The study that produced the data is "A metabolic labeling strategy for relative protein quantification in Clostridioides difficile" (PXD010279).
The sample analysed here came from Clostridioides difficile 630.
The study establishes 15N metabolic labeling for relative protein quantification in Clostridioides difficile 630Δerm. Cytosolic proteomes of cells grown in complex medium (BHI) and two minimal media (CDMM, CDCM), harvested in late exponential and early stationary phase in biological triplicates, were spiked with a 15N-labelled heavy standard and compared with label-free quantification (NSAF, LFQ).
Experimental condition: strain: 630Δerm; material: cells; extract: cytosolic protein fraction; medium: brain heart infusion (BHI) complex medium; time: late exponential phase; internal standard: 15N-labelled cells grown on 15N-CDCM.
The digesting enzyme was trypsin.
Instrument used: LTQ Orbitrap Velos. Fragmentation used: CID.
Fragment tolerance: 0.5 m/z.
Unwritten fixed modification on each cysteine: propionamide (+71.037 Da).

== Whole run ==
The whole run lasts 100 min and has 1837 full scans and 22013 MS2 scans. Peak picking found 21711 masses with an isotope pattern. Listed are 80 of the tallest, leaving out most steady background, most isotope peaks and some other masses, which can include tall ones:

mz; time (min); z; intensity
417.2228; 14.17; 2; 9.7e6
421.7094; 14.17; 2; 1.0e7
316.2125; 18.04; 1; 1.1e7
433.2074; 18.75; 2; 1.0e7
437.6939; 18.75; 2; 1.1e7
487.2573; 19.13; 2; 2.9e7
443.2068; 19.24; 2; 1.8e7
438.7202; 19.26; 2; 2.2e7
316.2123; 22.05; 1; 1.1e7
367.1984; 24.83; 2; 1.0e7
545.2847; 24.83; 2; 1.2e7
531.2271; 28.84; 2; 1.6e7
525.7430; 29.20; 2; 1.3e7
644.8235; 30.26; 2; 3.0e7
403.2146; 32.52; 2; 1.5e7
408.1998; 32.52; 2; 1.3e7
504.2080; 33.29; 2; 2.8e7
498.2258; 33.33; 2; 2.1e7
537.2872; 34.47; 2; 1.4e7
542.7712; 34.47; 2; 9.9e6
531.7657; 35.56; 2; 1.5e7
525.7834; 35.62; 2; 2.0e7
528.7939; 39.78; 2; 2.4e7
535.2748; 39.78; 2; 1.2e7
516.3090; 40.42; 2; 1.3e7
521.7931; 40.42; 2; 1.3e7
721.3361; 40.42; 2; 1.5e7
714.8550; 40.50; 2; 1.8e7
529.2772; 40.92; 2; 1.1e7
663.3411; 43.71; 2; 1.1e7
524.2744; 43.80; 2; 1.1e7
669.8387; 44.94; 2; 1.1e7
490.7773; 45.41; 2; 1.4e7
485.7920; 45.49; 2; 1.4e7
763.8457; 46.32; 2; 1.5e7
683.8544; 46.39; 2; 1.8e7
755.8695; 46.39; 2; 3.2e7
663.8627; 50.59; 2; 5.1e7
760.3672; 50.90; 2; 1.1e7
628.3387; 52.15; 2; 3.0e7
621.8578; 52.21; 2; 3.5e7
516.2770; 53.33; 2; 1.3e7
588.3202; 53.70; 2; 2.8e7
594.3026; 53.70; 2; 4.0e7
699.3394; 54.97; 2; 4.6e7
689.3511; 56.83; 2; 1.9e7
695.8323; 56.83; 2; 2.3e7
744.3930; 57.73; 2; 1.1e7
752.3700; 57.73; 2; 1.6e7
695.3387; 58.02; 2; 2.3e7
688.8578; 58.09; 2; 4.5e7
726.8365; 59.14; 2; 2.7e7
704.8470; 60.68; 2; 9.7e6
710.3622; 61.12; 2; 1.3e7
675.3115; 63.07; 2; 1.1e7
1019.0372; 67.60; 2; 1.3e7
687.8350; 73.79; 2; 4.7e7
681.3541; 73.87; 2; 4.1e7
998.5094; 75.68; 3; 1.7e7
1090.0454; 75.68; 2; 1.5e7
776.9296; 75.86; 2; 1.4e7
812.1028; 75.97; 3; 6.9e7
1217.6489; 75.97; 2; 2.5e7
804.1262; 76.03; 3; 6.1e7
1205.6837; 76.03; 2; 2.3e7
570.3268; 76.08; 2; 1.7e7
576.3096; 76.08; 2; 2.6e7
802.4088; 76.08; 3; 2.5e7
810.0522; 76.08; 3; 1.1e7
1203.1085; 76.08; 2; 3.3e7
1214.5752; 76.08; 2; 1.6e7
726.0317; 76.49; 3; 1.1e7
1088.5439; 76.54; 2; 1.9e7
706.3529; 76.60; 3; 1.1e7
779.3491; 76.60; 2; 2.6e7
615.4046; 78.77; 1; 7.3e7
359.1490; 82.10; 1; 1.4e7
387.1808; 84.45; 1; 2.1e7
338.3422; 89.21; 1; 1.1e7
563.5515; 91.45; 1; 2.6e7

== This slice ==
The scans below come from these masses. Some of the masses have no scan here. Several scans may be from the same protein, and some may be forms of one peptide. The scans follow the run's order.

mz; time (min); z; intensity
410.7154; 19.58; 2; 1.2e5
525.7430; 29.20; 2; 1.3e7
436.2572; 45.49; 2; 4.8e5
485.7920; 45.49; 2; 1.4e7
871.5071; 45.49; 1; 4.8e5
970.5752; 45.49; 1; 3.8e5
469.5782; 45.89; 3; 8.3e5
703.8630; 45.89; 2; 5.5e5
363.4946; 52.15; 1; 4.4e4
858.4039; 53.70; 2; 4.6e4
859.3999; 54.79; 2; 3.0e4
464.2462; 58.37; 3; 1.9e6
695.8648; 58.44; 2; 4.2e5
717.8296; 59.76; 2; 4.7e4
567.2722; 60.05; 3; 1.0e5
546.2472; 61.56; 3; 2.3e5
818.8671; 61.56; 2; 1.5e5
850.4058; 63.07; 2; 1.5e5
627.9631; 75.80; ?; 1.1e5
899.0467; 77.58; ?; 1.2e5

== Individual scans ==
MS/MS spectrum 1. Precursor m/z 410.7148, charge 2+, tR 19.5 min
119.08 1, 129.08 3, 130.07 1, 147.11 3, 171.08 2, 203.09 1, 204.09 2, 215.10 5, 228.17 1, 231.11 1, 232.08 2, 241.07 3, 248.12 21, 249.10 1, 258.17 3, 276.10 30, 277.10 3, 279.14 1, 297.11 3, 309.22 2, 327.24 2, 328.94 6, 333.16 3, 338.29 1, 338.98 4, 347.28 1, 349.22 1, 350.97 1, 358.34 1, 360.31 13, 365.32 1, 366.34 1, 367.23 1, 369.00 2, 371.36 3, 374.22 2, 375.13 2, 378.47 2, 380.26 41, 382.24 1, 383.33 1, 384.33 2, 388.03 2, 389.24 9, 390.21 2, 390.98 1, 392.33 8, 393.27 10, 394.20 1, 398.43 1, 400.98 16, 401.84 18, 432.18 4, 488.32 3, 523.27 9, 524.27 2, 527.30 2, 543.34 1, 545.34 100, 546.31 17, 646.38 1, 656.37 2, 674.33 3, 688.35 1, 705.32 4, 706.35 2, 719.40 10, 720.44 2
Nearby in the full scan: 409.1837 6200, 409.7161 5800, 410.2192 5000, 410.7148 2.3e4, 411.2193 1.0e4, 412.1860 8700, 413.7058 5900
What it could be: {"TCGVIEK": "99%"}
Source protein: Aldehyde-alcohol dehydrogenase (adhE_1, A0AB74Q8D4)
Peaks accounted for: y1-H2O = 129.08, y1 = 147.11, a2 = 248.12, b2 or y2 = 276.10, b3 = 333.16, y6^2 = 360.31, y3 = 389.24, y3 isotope = 390.21, prec-H2O^2 = 401.84, b4 = 432.18, y4 = 488.32, y5 = 545.34, y5 isotope = 546.31, b6-H2O = 656.37, b6 = 674.33, y6 = 719.40, y6 isotope = 720.44

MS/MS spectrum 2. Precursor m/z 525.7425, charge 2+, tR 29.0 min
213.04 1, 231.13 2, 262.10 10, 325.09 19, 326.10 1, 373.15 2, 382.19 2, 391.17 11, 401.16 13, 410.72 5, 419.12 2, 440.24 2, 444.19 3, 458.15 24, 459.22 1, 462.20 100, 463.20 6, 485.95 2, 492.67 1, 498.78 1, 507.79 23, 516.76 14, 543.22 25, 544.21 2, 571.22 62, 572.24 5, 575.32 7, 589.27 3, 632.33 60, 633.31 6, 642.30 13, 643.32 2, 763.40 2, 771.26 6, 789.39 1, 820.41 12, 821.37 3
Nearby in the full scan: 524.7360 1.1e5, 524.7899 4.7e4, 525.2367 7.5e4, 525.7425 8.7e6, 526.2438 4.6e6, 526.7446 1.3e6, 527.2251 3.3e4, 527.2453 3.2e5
What it could be: {"ETGMGIAEDK": "99%"}
Source protein: Aldehyde-alcohol dehydrogenase (adhE_1, A0AB74Q8D4)
Peaks accounted for: b2-H2O = 213.04, b2 = 231.13, y2 = 262.10, y3 = 391.17, b4-H2O = 401.16, y8^2 = 410.72, b4 = 419.12, y4-H2O = 444.19, b5-H2O = 458.15, b5-H2O isotope = 459.22, y4 = 462.20, y4 isotope = 463.20, prec-H2O^2 = 516.76, b6-H2O = 571.22, y5 = 575.32, b6 = 589.27, y6 = 632.33, y6 isotope = 633.31, b7-H2O = 642.30, y7 = 763.40, b8-H2O = 771.26, b8 = 789.39, y8 = 820.41, y8 isotope = 821.37

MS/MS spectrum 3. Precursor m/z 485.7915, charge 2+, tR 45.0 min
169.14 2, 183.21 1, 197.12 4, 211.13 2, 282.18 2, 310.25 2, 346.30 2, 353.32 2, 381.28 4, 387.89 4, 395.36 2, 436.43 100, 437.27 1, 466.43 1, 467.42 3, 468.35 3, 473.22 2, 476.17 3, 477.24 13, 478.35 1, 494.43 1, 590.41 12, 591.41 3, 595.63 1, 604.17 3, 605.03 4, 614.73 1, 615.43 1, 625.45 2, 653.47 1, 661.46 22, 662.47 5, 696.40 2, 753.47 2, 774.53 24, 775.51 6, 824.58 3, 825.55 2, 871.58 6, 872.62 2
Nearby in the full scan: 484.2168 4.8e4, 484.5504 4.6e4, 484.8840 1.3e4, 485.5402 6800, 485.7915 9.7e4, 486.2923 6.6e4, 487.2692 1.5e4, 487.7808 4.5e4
What it could be: {"VPLAIMAQK": "99%"}
Source protein: Aldehyde-alcohol dehydrogenase (adhE_1, A0AB74Q8D4)
Peaks accounted for: a2 = 169.14, b2 = 197.12, a3 = 282.18, b3 = 310.25, y3 = 346.30, a4 = 353.32, b4 = 381.28, y7^2 = 387.89, y8^2 = 436.43, b5 = 494.43, y5 = 590.41, y5 isotope = 591.41, b6 = 625.45, y6 = 661.46, y6 isotope = 662.47, y7 = 774.53, y7 isotope = 775.51, b8 = 824.58, b8 isotope = 825.55, y8 = 871.58, y8 isotope = 872.62

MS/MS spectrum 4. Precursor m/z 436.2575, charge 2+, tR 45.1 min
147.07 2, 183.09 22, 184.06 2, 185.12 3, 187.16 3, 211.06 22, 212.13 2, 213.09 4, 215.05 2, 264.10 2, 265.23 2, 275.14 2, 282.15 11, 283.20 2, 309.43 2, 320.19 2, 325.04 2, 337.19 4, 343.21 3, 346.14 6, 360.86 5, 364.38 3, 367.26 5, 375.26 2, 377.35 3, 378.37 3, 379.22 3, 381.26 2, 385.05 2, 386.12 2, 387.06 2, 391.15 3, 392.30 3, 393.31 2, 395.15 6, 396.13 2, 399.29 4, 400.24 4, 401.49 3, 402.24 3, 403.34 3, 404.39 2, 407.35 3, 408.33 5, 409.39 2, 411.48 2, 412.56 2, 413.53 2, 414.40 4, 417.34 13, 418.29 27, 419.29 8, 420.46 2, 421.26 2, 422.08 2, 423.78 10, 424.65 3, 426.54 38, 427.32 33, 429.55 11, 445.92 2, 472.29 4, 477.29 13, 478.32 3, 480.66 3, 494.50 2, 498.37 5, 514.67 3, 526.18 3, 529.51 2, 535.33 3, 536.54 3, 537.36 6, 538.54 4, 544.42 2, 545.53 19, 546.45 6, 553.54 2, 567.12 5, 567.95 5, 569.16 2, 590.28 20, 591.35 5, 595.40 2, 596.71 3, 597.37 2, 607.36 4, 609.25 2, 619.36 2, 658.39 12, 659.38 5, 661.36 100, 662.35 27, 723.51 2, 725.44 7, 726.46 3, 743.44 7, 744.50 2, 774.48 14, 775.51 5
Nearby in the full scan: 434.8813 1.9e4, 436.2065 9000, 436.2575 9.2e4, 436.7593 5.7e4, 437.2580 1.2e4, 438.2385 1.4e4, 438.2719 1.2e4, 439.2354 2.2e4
Relative to scan 3, the neutral mass is about 99.07 Da lighter. The two peak together, so the shorter may have broken off the longer in the ion source. Shared peaks include that scan's y3, y5, y6 and y7. Shifted by that mass: that scan's b3 to 211.06 (b2 here), b4 to 282.15 (b3 here), b5 to 395.15 (b4 here), b6 to 526.18 (b5 here), b8 to 725.44 (b7 here).
What it could be: {"PLAIMAQK": "99%"}
Source protein: Aldehyde-alcohol dehydrogenase (adhE_1, A0AB74Q8D4)
Peaks accounted for: y1 = 147.07, a2 = 183.09, b2 = 211.06, y2 = 275.14, b3 = 282.15, y3 = 346.14, b4 = 395.15, b4 isotope = 396.13, y4 = 477.29, y4 isotope = 478.32, b5 = 526.18, y5 = 590.28, y5 isotope = 591.35, b6 = 597.37, y6 = 661.36, y6 isotope = 662.35, b7 = 725.44, b7 isotope = 726.46, y7 = 774.48, y7 isotope = 775.51

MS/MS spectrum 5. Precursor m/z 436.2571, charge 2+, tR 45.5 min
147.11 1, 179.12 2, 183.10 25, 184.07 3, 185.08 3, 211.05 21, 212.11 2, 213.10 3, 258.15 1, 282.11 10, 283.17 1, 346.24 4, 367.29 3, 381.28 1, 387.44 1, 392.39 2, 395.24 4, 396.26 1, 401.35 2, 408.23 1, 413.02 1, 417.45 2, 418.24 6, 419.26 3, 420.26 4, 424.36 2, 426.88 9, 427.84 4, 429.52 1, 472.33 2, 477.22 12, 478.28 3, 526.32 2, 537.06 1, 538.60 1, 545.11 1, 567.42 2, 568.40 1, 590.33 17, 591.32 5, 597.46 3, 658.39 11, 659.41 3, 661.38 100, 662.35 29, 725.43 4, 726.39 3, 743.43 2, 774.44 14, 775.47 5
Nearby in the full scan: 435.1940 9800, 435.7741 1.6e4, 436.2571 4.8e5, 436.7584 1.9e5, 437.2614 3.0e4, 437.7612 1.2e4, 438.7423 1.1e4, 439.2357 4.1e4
Same precursor as scan 4 and at about the same time. Recurring here: scan 4's b5, b6, b7, y3, y4, y5, y6 and y7.
What it could be: {"PLAIMAQK": "99%"}
Source protein: Aldehyde-alcohol dehydrogenase (adhE_1, A0AB74Q8D4)
Peaks accounted for: a2 = 183.10, b2 = 211.05, b3 = 282.11, y3 = 346.24, a4 = 367.29, b4 = 395.24, b4 isotope = 396.26, y4 = 477.22, y4 isotope = 478.28, b5 = 526.32, y5 = 590.33, y5 isotope = 591.32, b6 = 597.46, y6 = 661.38, y6 isotope = 662.35, b7 = 725.43, y7 = 774.44, y7 isotope = 775.47

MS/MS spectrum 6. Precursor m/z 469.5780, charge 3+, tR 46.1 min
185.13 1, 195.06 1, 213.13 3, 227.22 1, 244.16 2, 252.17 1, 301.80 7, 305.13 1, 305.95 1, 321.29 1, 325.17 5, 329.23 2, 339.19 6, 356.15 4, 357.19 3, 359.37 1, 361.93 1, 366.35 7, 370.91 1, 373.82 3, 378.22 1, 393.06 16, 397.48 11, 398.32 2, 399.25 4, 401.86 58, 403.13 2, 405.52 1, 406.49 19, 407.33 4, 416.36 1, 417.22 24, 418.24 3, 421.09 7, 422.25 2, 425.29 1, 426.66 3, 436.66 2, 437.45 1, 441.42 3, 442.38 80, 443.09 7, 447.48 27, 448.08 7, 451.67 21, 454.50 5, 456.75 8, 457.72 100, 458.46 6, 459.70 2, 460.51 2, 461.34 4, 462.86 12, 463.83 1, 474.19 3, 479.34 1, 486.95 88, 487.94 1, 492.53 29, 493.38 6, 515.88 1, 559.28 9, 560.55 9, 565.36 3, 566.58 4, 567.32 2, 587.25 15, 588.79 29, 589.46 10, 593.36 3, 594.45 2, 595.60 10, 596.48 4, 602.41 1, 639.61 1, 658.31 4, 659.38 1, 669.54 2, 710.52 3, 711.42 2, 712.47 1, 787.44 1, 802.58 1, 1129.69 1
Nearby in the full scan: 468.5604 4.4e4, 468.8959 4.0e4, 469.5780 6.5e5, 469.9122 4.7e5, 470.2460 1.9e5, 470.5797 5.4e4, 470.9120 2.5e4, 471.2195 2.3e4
What it could be: {"ETGM[Oxidation]GIAEDKVIK": "99%"}
Source protein: Aldehyde-alcohol dehydrogenase (adhE_1, A0AB74Q8D4)
Peaks accounted for: b2-H2O = 213.13, y5^2 = 301.80, y6^2 = 366.35, y11^3 or y7-H2O^2 = 393.06, y7^2 = 401.86, b4-H2O = 417.22, b4-H2O isotope = 418.24, b9-H2O^2 = 451.67, y8^2 = 458.46, b5-H2O = 474.19, y9^2 = 486.95, y10^2 = 560.55, b6-H2O = 587.25, y11^2 = 588.79, b7-H2O = 658.31, b7-H2O isotope = 659.38

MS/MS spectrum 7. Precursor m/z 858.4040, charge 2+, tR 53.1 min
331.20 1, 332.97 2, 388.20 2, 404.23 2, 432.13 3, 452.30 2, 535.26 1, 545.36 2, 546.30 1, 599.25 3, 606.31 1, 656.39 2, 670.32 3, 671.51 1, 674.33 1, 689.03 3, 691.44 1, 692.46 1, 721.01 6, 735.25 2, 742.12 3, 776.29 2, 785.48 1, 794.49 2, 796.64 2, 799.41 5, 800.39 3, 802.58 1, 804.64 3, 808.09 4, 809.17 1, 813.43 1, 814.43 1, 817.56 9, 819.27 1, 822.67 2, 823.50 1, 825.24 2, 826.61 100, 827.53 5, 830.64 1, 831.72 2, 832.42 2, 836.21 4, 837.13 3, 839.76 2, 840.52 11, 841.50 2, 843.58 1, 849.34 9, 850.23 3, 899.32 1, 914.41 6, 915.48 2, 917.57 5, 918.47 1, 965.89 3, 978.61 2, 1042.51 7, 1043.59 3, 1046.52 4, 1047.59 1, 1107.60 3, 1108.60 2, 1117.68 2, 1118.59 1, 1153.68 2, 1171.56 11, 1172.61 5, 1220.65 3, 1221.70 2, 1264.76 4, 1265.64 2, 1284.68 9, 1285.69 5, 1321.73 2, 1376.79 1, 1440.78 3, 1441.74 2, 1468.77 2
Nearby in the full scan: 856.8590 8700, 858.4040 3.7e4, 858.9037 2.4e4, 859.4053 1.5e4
Relative to scan 1, this peptide measures about 895.38 Da heavier. The peaks in common include that scan's b4. Shifted by that mass, divided by the ion's charge: scan 1's y1 to 1042.51 (y9 here), y3 to 1284.68 (y11 here), y5 to 1440.78 (y13 here), y6^2 to 808.09 (y14^2 here).
What it could be: {"TCGVIEKDEAFGM[Oxidation]TK": "99%"}
Source protein: Aldehyde-alcohol dehydrogenase (adhE_1, A0AB74Q8D4)
Peaks accounted for: b4 = 432.13, y5 = 599.25, y6 = 670.32, y6 isotope = 671.51, y13^2 = 721.01, y7 = 799.41, y7 isotope = 800.39, y14^2 = 808.09, prec-H2O^2 = 849.34, y8 = 914.41, y8 isotope = 915.48, b8 = 917.57, b8 isotope = 918.47, y9 = 1042.51, y9 isotope = 1043.59, b9 = 1046.52, b9 isotope = 1047.59, y10-H2O = 1153.68, y10 = 1171.56, y10 isotope = 1172.61, b11 = 1264.76, b11 isotope = 1265.64, y11 = 1284.68, y11 isotope = 1285.69, y13 = 1440.78, y13 isotope = 1441.74

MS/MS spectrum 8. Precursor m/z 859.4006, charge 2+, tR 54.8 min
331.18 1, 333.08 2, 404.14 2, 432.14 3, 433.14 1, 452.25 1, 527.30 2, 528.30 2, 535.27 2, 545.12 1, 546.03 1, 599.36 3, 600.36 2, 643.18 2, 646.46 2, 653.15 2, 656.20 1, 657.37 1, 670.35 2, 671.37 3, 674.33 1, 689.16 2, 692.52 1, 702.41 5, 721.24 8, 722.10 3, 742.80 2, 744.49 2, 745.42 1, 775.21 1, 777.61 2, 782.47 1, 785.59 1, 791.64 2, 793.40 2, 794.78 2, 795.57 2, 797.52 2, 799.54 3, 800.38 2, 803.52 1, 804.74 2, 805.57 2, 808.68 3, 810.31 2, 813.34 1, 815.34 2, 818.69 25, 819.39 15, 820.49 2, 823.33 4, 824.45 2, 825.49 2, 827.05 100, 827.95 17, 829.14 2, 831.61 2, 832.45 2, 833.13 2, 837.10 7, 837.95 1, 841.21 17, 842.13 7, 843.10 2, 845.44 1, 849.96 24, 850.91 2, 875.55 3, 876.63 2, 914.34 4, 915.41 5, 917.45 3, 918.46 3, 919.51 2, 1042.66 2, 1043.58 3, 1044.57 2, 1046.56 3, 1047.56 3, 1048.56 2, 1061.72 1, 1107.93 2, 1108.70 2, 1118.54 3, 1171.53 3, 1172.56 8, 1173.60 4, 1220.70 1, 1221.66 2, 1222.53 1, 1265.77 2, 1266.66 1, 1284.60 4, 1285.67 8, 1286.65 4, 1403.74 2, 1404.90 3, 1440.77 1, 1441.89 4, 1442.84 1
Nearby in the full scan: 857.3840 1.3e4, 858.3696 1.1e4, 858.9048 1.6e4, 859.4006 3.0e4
What it could be: {"TCGVIEKDEAFGM[Oxidation]TK via the M+2 peak": "90%"}
Source protein: Aldehyde-alcohol dehydrogenase (adhE_1, A0AB74Q8D4)
Peaks accounted for: a4 = 404.14, b4 = 432.14, b5-H2O = 527.30, y5 = 599.36, y5 isotope = 600.36, y6 = 670.35, y8 = 914.34, b8 = 917.45, b9 = 1046.56, y10 = 1171.53, y11 = 1284.60

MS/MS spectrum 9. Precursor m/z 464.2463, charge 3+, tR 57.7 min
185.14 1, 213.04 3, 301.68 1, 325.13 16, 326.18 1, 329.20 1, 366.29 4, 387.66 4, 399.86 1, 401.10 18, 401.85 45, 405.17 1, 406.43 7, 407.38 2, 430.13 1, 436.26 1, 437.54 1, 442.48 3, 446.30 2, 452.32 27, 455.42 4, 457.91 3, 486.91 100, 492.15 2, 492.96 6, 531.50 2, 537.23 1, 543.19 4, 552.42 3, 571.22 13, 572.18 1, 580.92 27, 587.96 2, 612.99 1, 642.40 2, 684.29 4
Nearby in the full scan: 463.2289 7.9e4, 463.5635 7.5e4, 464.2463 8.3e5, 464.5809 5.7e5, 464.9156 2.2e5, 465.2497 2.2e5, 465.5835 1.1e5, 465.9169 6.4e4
Relative to scan 6, the neutral mass is about 16.00 Da lighter. Shared peaks include scan 6's y6^2, y7^2 and y9^2. Shifted by that mass, divided by the ion's charge: that scan's y10^2 to 552.42, y11^2 to 580.92.
What it could be: {"ETGMGIAEDKVIK": "99%"}
Source protein: Aldehyde-alcohol dehydrogenase (adhE_1, A0AB74Q8D4)
Peaks accounted for: b2-H2O = 213.04, y9^3 = 325.13, y6^2 = 366.29, y11^3 = 387.66, b4-H2O = 401.10, y7^2 = 401.85, y9^2 = 486.91, y10^2 = 552.42, b6-H2O = 571.22, b6-H2O isotope = 572.18, y11^2 = 580.92

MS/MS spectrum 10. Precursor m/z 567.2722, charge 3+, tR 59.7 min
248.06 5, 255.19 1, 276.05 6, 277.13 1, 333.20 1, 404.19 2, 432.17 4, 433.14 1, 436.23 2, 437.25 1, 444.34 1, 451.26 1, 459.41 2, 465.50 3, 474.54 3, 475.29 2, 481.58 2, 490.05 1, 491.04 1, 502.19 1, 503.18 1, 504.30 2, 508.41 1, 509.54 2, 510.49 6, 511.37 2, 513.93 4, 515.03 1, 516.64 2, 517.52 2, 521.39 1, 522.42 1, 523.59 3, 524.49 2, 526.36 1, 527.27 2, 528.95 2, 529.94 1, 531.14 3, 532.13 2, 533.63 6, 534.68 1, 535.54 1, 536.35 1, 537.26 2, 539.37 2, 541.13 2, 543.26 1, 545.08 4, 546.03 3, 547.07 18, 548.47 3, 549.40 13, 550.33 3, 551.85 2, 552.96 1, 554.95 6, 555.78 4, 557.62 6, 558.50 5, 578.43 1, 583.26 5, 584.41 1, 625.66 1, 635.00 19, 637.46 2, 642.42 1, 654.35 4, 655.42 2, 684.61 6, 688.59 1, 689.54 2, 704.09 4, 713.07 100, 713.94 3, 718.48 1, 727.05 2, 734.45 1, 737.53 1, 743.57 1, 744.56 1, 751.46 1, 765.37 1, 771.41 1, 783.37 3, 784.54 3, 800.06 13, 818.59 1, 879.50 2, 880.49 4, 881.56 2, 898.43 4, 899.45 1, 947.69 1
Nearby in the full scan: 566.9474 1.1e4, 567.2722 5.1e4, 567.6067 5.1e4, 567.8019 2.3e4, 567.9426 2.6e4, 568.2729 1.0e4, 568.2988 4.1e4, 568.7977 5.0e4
Relative to scan 7, this peptide measures about 16.00 Da lighter. Recurring here: scan 7's b4. Moved by the same mass, divided by the ion's charge: that scan's y5 to 583.26, y6 to 654.35, y7 to 783.37, y8 to 898.43, y13^2 to 713.07.
What it could be: {"TCGVIEKDEAFGMTK": "99%"}
Source protein: Aldehyde-alcohol dehydrogenase (adhE_1, A0AB74Q8D4)
Peaks accounted for: b2 = 276.05, a4 = 404.19, b4 = 432.17, b4 isotope = 433.14, y4 = 436.23, y5 = 583.26, y5 isotope = 584.41, y11^2 = 635.00, y6 = 654.35, y6 isotope = 655.42, y13^2 = 713.07, y7 = 783.37, y14^2 = 800.06, y8 = 898.43, y8 isotope = 899.45

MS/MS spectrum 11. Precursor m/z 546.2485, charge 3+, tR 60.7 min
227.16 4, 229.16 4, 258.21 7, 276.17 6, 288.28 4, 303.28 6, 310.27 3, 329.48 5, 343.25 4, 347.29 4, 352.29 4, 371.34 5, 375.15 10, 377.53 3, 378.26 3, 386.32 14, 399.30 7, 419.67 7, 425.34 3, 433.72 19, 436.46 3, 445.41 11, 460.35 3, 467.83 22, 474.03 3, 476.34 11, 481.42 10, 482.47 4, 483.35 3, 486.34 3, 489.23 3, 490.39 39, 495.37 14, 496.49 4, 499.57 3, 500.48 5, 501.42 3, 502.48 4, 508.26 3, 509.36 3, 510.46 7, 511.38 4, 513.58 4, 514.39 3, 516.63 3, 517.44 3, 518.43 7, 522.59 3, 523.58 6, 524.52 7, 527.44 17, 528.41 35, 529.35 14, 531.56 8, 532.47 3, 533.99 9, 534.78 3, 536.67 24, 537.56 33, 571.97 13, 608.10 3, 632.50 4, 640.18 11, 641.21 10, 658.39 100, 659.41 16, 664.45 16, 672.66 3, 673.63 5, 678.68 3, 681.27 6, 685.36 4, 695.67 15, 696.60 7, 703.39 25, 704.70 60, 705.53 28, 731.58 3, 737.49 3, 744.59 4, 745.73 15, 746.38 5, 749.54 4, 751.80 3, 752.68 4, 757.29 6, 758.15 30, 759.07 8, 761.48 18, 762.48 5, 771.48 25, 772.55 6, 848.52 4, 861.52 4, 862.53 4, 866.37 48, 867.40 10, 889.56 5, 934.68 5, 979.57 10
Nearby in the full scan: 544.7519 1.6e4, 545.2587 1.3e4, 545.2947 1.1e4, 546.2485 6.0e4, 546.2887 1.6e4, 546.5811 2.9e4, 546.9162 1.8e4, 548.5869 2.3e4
What it could be: {"N[Deamidated]HYASEYIYNAYK": "95%"}
Source protein: Aldehyde-alcohol dehydrogenase (adhE_1, A0AB74Q8D4)
Peaks accounted for: y2 = 310.27, y6^2 = 386.32, b7^2 = 433.72, y7^2 = 467.83, b8-H2O^2 = 481.42, b8^2 = 490.39, y4 = 495.37, y4 isotope = 496.49, b9^2 = 571.97, y5 = 658.39, y5 isotope = 659.41, b11^2 = 664.45, b6 = 703.39, b12^2 = 745.73, y12^2 = 761.48, y6 = 771.48, y6 isotope = 772.55, b7 = 866.37, b7 isotope = 867.40, b8 = 979.57

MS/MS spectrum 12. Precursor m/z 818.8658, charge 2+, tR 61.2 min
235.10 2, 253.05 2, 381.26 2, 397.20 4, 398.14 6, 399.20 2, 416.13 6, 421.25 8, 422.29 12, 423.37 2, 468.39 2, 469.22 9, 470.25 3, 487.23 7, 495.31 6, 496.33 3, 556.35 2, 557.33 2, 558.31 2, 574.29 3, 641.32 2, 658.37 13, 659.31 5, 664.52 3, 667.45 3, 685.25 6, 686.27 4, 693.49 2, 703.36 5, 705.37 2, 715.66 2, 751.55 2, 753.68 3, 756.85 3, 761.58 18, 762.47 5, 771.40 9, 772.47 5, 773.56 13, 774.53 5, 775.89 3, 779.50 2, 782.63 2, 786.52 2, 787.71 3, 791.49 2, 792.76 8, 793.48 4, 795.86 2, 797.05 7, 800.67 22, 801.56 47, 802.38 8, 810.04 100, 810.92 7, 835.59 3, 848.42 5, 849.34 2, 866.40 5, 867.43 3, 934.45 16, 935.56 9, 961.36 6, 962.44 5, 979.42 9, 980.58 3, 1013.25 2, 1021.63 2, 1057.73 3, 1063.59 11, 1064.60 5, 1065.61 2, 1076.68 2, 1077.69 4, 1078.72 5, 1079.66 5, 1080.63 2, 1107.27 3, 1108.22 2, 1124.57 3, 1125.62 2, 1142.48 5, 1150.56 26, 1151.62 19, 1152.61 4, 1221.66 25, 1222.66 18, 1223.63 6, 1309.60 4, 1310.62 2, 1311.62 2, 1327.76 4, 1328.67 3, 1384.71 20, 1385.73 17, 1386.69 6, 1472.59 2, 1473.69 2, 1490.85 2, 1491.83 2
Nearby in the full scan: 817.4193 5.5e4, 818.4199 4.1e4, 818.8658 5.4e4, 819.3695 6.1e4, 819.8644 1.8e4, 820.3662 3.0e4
The same neutral mass as scan 11, at another charge and at about the same time. Recurring here: scan 11's b6, b7, b8, y4, y5, y6 and y12^2.
What it could be: {"N[Deamidated]HYASEYIYNAYK": "85%"}
Source protein: Aldehyde-alcohol dehydrogenase (adhE_1, A0AB74Q8D4)
Peaks accounted for: b2-H2O = 235.10, b2 = 253.05, y3 = 381.26, b3-H2O = 398.14, b3 = 416.13, b4-H2O = 469.22, b4 = 487.23, y4 = 495.31, b5 = 574.29, y5 = 658.37, y5 isotope = 659.31, b6-H2O = 685.25, b6 = 703.36, y12^2 = 761.58, y6 = 771.40, y6 isotope = 772.47, prec-H2O^2 = 810.04, b7-H2O = 848.42, b7 = 866.40, b7 isotope = 867.43, y7 = 934.45, y7 isotope = 935.56, b8-H2O = 961.36, b8 = 979.42, b8 isotope = 980.58, y8 = 1063.59, y8 isotope = 1064.60, b9-H2O = 1124.57, b9 = 1142.48, y9 = 1150.56, y9 isotope = 1151.62, y10 = 1221.66, y10 isotope = 1222.66, b11-H2O = 1309.60, y11 = 1384.71, y11 isotope = 1385.73, b12-NH3 = 1473.69

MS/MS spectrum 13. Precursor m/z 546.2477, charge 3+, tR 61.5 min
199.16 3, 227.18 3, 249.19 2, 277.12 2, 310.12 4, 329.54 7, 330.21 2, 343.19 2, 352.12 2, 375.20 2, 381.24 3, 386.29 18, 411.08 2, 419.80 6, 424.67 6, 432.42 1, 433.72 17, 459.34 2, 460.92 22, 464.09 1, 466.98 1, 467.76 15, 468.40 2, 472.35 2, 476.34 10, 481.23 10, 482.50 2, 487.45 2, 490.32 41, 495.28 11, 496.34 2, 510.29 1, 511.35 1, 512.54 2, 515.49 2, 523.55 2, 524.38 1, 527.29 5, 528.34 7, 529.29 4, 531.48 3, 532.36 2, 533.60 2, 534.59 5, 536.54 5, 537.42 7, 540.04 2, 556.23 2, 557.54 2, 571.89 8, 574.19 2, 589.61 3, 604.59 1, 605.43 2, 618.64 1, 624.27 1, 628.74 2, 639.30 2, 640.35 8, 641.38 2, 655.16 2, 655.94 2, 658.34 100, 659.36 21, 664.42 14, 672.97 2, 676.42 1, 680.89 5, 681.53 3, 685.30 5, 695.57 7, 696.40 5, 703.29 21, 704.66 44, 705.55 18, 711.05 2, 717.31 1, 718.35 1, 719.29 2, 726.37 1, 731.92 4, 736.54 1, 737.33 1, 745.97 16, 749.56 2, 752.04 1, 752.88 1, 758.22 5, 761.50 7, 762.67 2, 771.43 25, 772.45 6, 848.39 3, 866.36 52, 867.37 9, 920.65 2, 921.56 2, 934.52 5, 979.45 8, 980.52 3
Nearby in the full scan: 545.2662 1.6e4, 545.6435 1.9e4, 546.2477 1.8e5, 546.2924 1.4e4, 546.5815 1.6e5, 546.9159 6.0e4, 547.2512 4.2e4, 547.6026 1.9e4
The same precursor as scan 11. Recurring here: that scan's b12^2, y2, y4, y5, y6, y6^2, y7^2 and y12^2.
What it could be: {"N[Deamidated]HYASEYIYNAYK": "98%"}
Source protein: Aldehyde-alcohol dehydrogenase (adhE_1, A0AB74Q8D4)
Peaks accounted for: y2 = 310.12, b6^2 = 352.12, y3 = 381.24, y6^2 = 386.29, b7^2 = 433.72, y7^2 = 467.76, b8-H2O^2 = 481.23, b8^2 = 490.32, y4 = 495.28, y4 isotope = 496.34, b9^2 = 571.89, b5 = 574.19, y5-H2O = 640.35, y5 = 658.34, y5 isotope = 659.36, b11^2 = 664.42, b6-H2O = 685.30, b6 = 703.29, b12^2 = 745.97, y12^2 = 761.50, y6 = 771.43, y6 isotope = 772.45, b7-H2O = 848.39, b7 = 866.36, b7 isotope = 867.37, y7 = 934.52, b8 = 979.45, b8 isotope = 980.52

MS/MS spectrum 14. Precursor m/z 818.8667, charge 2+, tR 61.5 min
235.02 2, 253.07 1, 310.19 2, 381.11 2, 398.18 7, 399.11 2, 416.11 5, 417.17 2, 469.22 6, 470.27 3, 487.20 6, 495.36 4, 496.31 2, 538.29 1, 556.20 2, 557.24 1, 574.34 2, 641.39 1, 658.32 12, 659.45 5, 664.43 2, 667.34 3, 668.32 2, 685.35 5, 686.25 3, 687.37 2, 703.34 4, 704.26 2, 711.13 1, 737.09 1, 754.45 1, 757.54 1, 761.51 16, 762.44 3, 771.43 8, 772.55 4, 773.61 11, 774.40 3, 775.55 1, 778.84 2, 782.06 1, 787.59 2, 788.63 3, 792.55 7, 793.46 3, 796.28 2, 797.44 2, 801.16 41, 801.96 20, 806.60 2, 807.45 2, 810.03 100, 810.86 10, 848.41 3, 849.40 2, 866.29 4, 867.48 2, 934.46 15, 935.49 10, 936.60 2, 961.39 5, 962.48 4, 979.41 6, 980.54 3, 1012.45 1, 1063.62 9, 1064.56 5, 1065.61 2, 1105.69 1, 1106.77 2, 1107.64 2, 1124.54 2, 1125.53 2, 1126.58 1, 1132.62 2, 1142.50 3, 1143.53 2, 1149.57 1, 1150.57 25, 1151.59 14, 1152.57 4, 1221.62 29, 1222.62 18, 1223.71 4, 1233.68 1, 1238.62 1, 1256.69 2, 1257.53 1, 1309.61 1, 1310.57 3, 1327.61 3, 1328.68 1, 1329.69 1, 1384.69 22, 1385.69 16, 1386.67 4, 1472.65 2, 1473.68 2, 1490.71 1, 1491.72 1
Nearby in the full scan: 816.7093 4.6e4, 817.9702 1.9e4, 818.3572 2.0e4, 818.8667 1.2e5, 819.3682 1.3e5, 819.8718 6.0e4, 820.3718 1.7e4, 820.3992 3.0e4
Same precursor as scan 12 and at about the same time. Shared peaks include scan 12's y5, y6, y7, y8, y9, y10, y11 and y12^2.
What it could be: {"N[Deamidated]HYASEYIYNAYK": "95%"}
Source protein: Aldehyde-alcohol dehydrogenase (adhE_1, A0AB74Q8D4)
Peaks accounted for: y2 = 310.19, b3-H2O = 398.18, b3 = 416.11, b3 isotope = 417.17, b4-H2O = 469.22, b4 = 487.20, y4 = 495.36, b5-H2O = 556.20, b5 = 574.34, y5 = 658.32, y5 isotope = 659.45, b6-H2O = 685.35, b6 = 703.34, b6 isotope = 704.26, y12^2 = 761.51, y6 = 771.43, y6 isotope = 772.55, prec-H2O^2 = 810.03, b7-H2O = 848.41, b7 = 866.29, b7 isotope = 867.48, y7 = 934.46, y7 isotope = 935.49, b8-H2O = 961.39, b8 = 979.41, b8 isotope = 980.54, y8 = 1063.62, y8 isotope = 1064.56, b9-H2O = 1124.54, b9 = 1142.50, b9 isotope = 1143.53, y9 = 1150.57, y9 isotope = 1151.59, y10 = 1221.62, y10 isotope = 1222.62, b11-NH3 = 1310.57, b11 = 1327.61, b11 isotope = 1328.68, y11 = 1384.69, y11 isotope = 1385.69, b12-H2O = 1472.65, b12-NH3 = 1473.68

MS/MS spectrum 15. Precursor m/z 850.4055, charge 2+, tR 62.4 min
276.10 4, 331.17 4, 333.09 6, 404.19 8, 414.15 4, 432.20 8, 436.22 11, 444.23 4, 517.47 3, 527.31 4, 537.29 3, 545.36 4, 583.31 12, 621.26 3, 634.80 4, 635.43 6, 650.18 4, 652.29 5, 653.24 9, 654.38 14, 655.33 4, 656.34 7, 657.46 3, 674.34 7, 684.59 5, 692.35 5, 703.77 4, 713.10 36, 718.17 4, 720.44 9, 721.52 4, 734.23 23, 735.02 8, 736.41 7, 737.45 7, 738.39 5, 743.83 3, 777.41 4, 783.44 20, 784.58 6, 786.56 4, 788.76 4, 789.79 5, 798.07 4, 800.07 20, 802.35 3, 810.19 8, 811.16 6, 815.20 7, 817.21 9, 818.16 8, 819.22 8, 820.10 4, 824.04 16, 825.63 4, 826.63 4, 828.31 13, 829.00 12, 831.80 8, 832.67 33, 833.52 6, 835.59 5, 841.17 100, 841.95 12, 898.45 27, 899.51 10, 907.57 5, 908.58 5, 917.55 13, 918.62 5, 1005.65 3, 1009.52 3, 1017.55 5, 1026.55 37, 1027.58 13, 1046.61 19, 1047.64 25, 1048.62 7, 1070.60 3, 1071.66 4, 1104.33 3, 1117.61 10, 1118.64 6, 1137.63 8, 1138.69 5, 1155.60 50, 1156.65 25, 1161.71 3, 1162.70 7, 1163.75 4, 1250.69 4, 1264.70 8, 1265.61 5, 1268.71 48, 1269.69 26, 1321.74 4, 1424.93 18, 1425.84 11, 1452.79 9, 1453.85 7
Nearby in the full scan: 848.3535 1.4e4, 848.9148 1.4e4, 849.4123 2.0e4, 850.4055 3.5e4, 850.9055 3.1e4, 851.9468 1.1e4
The same neutral mass as scan 10, in a different charge state, but 3 min later. Recurring here: scan 10's b4, y4, y5, y6, y7, y8, y13^2 and y14^2.
What it could be: {"TCGVIEKDEAFGMTK": "99%"}
Source protein: Aldehyde-alcohol dehydrogenase (adhE_1, A0AB74Q8D4)
Peaks accounted for: b2 = 276.10, b3 = 333.09, a4 = 404.19, b4-H2O = 414.15, b4 = 432.20, y4 = 436.22, b5-H2O = 527.31, b5 = 545.36, y5 = 583.31, y6 = 654.38, y6 isotope = 655.33, b6-H2O = 656.34, b6-H2O isotope = 657.46, b6 = 674.34, y13^2 = 713.10, y7 = 783.44, y14^2 = 800.07, prec-H2O^2 = 841.17, y8 = 898.45, b8 = 917.55, b8 isotope = 918.62, y9-NH3 = 1009.52, y9 = 1026.55, y9 isotope = 1027.58, b9 = 1046.61, b10 = 1117.61, b10 isotope = 1118.64, y10-H2O = 1137.63, y10-H2O isotope = 1138.69, y10 = 1155.60, y10 isotope = 1156.65, y11-H2O = 1250.69, b11 = 1264.70, b11 isotope = 1265.61, y11 = 1268.71, y11 isotope = 1269.69, b12 = 1321.74, y13 = 1424.93, y13 isotope = 1425.84, b13 = 1452.79, b13 isotope = 1453.85

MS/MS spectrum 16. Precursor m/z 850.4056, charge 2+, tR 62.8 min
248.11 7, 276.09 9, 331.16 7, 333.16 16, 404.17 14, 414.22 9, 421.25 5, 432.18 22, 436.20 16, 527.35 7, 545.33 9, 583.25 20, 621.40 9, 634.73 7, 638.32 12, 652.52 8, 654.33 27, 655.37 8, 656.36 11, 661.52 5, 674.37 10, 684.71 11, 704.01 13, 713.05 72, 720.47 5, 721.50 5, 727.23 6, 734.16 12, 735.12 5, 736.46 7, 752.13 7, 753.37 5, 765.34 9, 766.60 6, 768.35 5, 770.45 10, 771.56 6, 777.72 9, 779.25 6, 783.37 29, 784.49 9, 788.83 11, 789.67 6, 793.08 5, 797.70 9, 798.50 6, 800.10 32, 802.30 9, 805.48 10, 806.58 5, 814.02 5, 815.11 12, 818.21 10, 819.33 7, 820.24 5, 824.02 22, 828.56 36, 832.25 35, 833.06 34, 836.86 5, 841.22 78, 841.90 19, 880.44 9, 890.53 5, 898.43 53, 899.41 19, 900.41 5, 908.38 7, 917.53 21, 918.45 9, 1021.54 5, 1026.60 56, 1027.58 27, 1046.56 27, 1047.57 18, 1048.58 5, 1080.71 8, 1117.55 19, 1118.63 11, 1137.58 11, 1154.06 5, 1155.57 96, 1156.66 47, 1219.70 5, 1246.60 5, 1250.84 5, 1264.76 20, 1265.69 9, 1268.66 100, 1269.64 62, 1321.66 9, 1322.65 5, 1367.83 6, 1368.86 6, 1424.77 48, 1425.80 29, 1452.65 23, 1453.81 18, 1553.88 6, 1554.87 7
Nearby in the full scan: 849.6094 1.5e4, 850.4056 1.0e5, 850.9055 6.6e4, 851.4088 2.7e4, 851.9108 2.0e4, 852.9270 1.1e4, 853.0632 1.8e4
Same precursor as scan 15 and at about the same time. Recurring here: that scan's y7, y8, y9, y10, y11, y13, y13^2 and y14^2.
What it could be: {"TCGVIEKDEAFGMTK": "99%"}
Source protein: Aldehyde-alcohol dehydrogenase (adhE_1, A0AB74Q8D4)
Peaks accounted for: b2 = 276.09, b3 = 333.16, a4 = 404.17, b4-H2O = 414.22, b4 = 432.18, y4 = 436.20, b5-H2O = 527.35, b5 = 545.33, y5 = 583.25, y6 = 654.33, y6 isotope = 655.37, b6-H2O = 656.36, b6 = 674.37, y13-H2O^2 = 704.01, y13^2 = 713.05, y7-H2O = 765.34, y7 = 783.37, y7 isotope = 784.49, y14^2 = 800.10, b7 = 802.30, prec-H2O^2 = 841.22, y8-H2O = 880.44, y8 = 898.43, y8 isotope = 899.41, b8 = 917.53, b8 isotope = 918.45, y9 = 1026.60, y9 isotope = 1027.58, b9 = 1046.56, b9 isotope = 1047.57, b10 = 1117.55, b10 isotope = 1118.63, y10-H2O = 1137.58, y10 = 1155.57, y10 isotope = 1156.66, b11-H2O = 1246.60, b11 = 1264.76, b11 isotope = 1265.69, y11 = 1268.66, y11 isotope = 1269.64, b12 = 1321.66, b12 isotope = 1322.65, y12 = 1367.83, y12 isotope = 1368.86, y13 = 1424.77, y13 isotope = 1425.80, b13 = 1452.65, b13 isotope = 1453.81

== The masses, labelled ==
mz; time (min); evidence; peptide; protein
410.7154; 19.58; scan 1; TCGVIEK; Aldehyde-alcohol dehydrogenase (A0AB74Q8D4)
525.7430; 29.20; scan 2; ETGMGIAEDK; Aldehyde-alcohol dehydrogenase (A0AB74Q8D4)
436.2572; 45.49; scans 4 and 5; PLAIMAQK; Aldehyde-alcohol dehydrogenase (A0AB74Q8D4)
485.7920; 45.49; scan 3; VPLAIMAQK; Aldehyde-alcohol dehydrogenase (A0AB74Q8D4)
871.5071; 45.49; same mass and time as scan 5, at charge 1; PLAIMAQK; Aldehyde-alcohol dehydrogenase (A0AB74Q8D4)
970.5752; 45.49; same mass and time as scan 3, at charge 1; VPLAIMAQK; Aldehyde-alcohol dehydrogenase (A0AB74Q8D4)
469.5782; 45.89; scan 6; ETGM[Oxidation]GIAEDKVIK; Aldehyde-alcohol dehydrogenase (A0AB74Q8D4)
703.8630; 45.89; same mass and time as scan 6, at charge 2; ETGM[Oxidation]GIAEDKVIK; Aldehyde-alcohol dehydrogenase (A0AB74Q8D4)
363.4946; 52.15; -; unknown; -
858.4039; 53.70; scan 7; TCGVIEKDEAFGM[Oxidation]TK; Aldehyde-alcohol dehydrogenase (A0AB74Q8D4)
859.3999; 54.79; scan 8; TCGVIEKDEAFGM[Oxidation]TK via the M+2 peak; Aldehyde-alcohol dehydrogenase (A0AB74Q8D4)
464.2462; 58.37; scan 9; ETGMGIAEDKVIK; Aldehyde-alcohol dehydrogenase (A0AB74Q8D4)
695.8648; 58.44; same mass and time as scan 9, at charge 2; ETGMGIAEDKVIK; Aldehyde-alcohol dehydrogenase (A0AB74Q8D4)
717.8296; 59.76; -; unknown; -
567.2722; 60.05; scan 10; TCGVIEKDEAFGMTK; Aldehyde-alcohol dehydrogenase (A0AB74Q8D4)
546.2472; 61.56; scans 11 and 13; N[Deamidated]HYASEYIYNAYK; Aldehyde-alcohol dehydrogenase (A0AB74Q8D4)
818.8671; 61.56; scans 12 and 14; N[Deamidated]HYASEYIYNAYK; Aldehyde-alcohol dehydrogenase (A0AB74Q8D4)
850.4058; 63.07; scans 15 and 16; TCGVIEKDEAFGMTK; Aldehyde-alcohol dehydrogenase (A0AB74Q8D4)
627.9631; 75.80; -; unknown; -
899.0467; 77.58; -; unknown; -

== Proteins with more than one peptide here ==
- Scans 1, 2, 3, 4, 5, 6, 7, 8, 9, 10, 11, 12, 13, 14, 15 and 16: 7 peptides of Aldehyde-alcohol dehydrogenase (adhE_1, A0AB74Q8D4). These scans cover residues 69-103 and 107-121 of its 884 residues.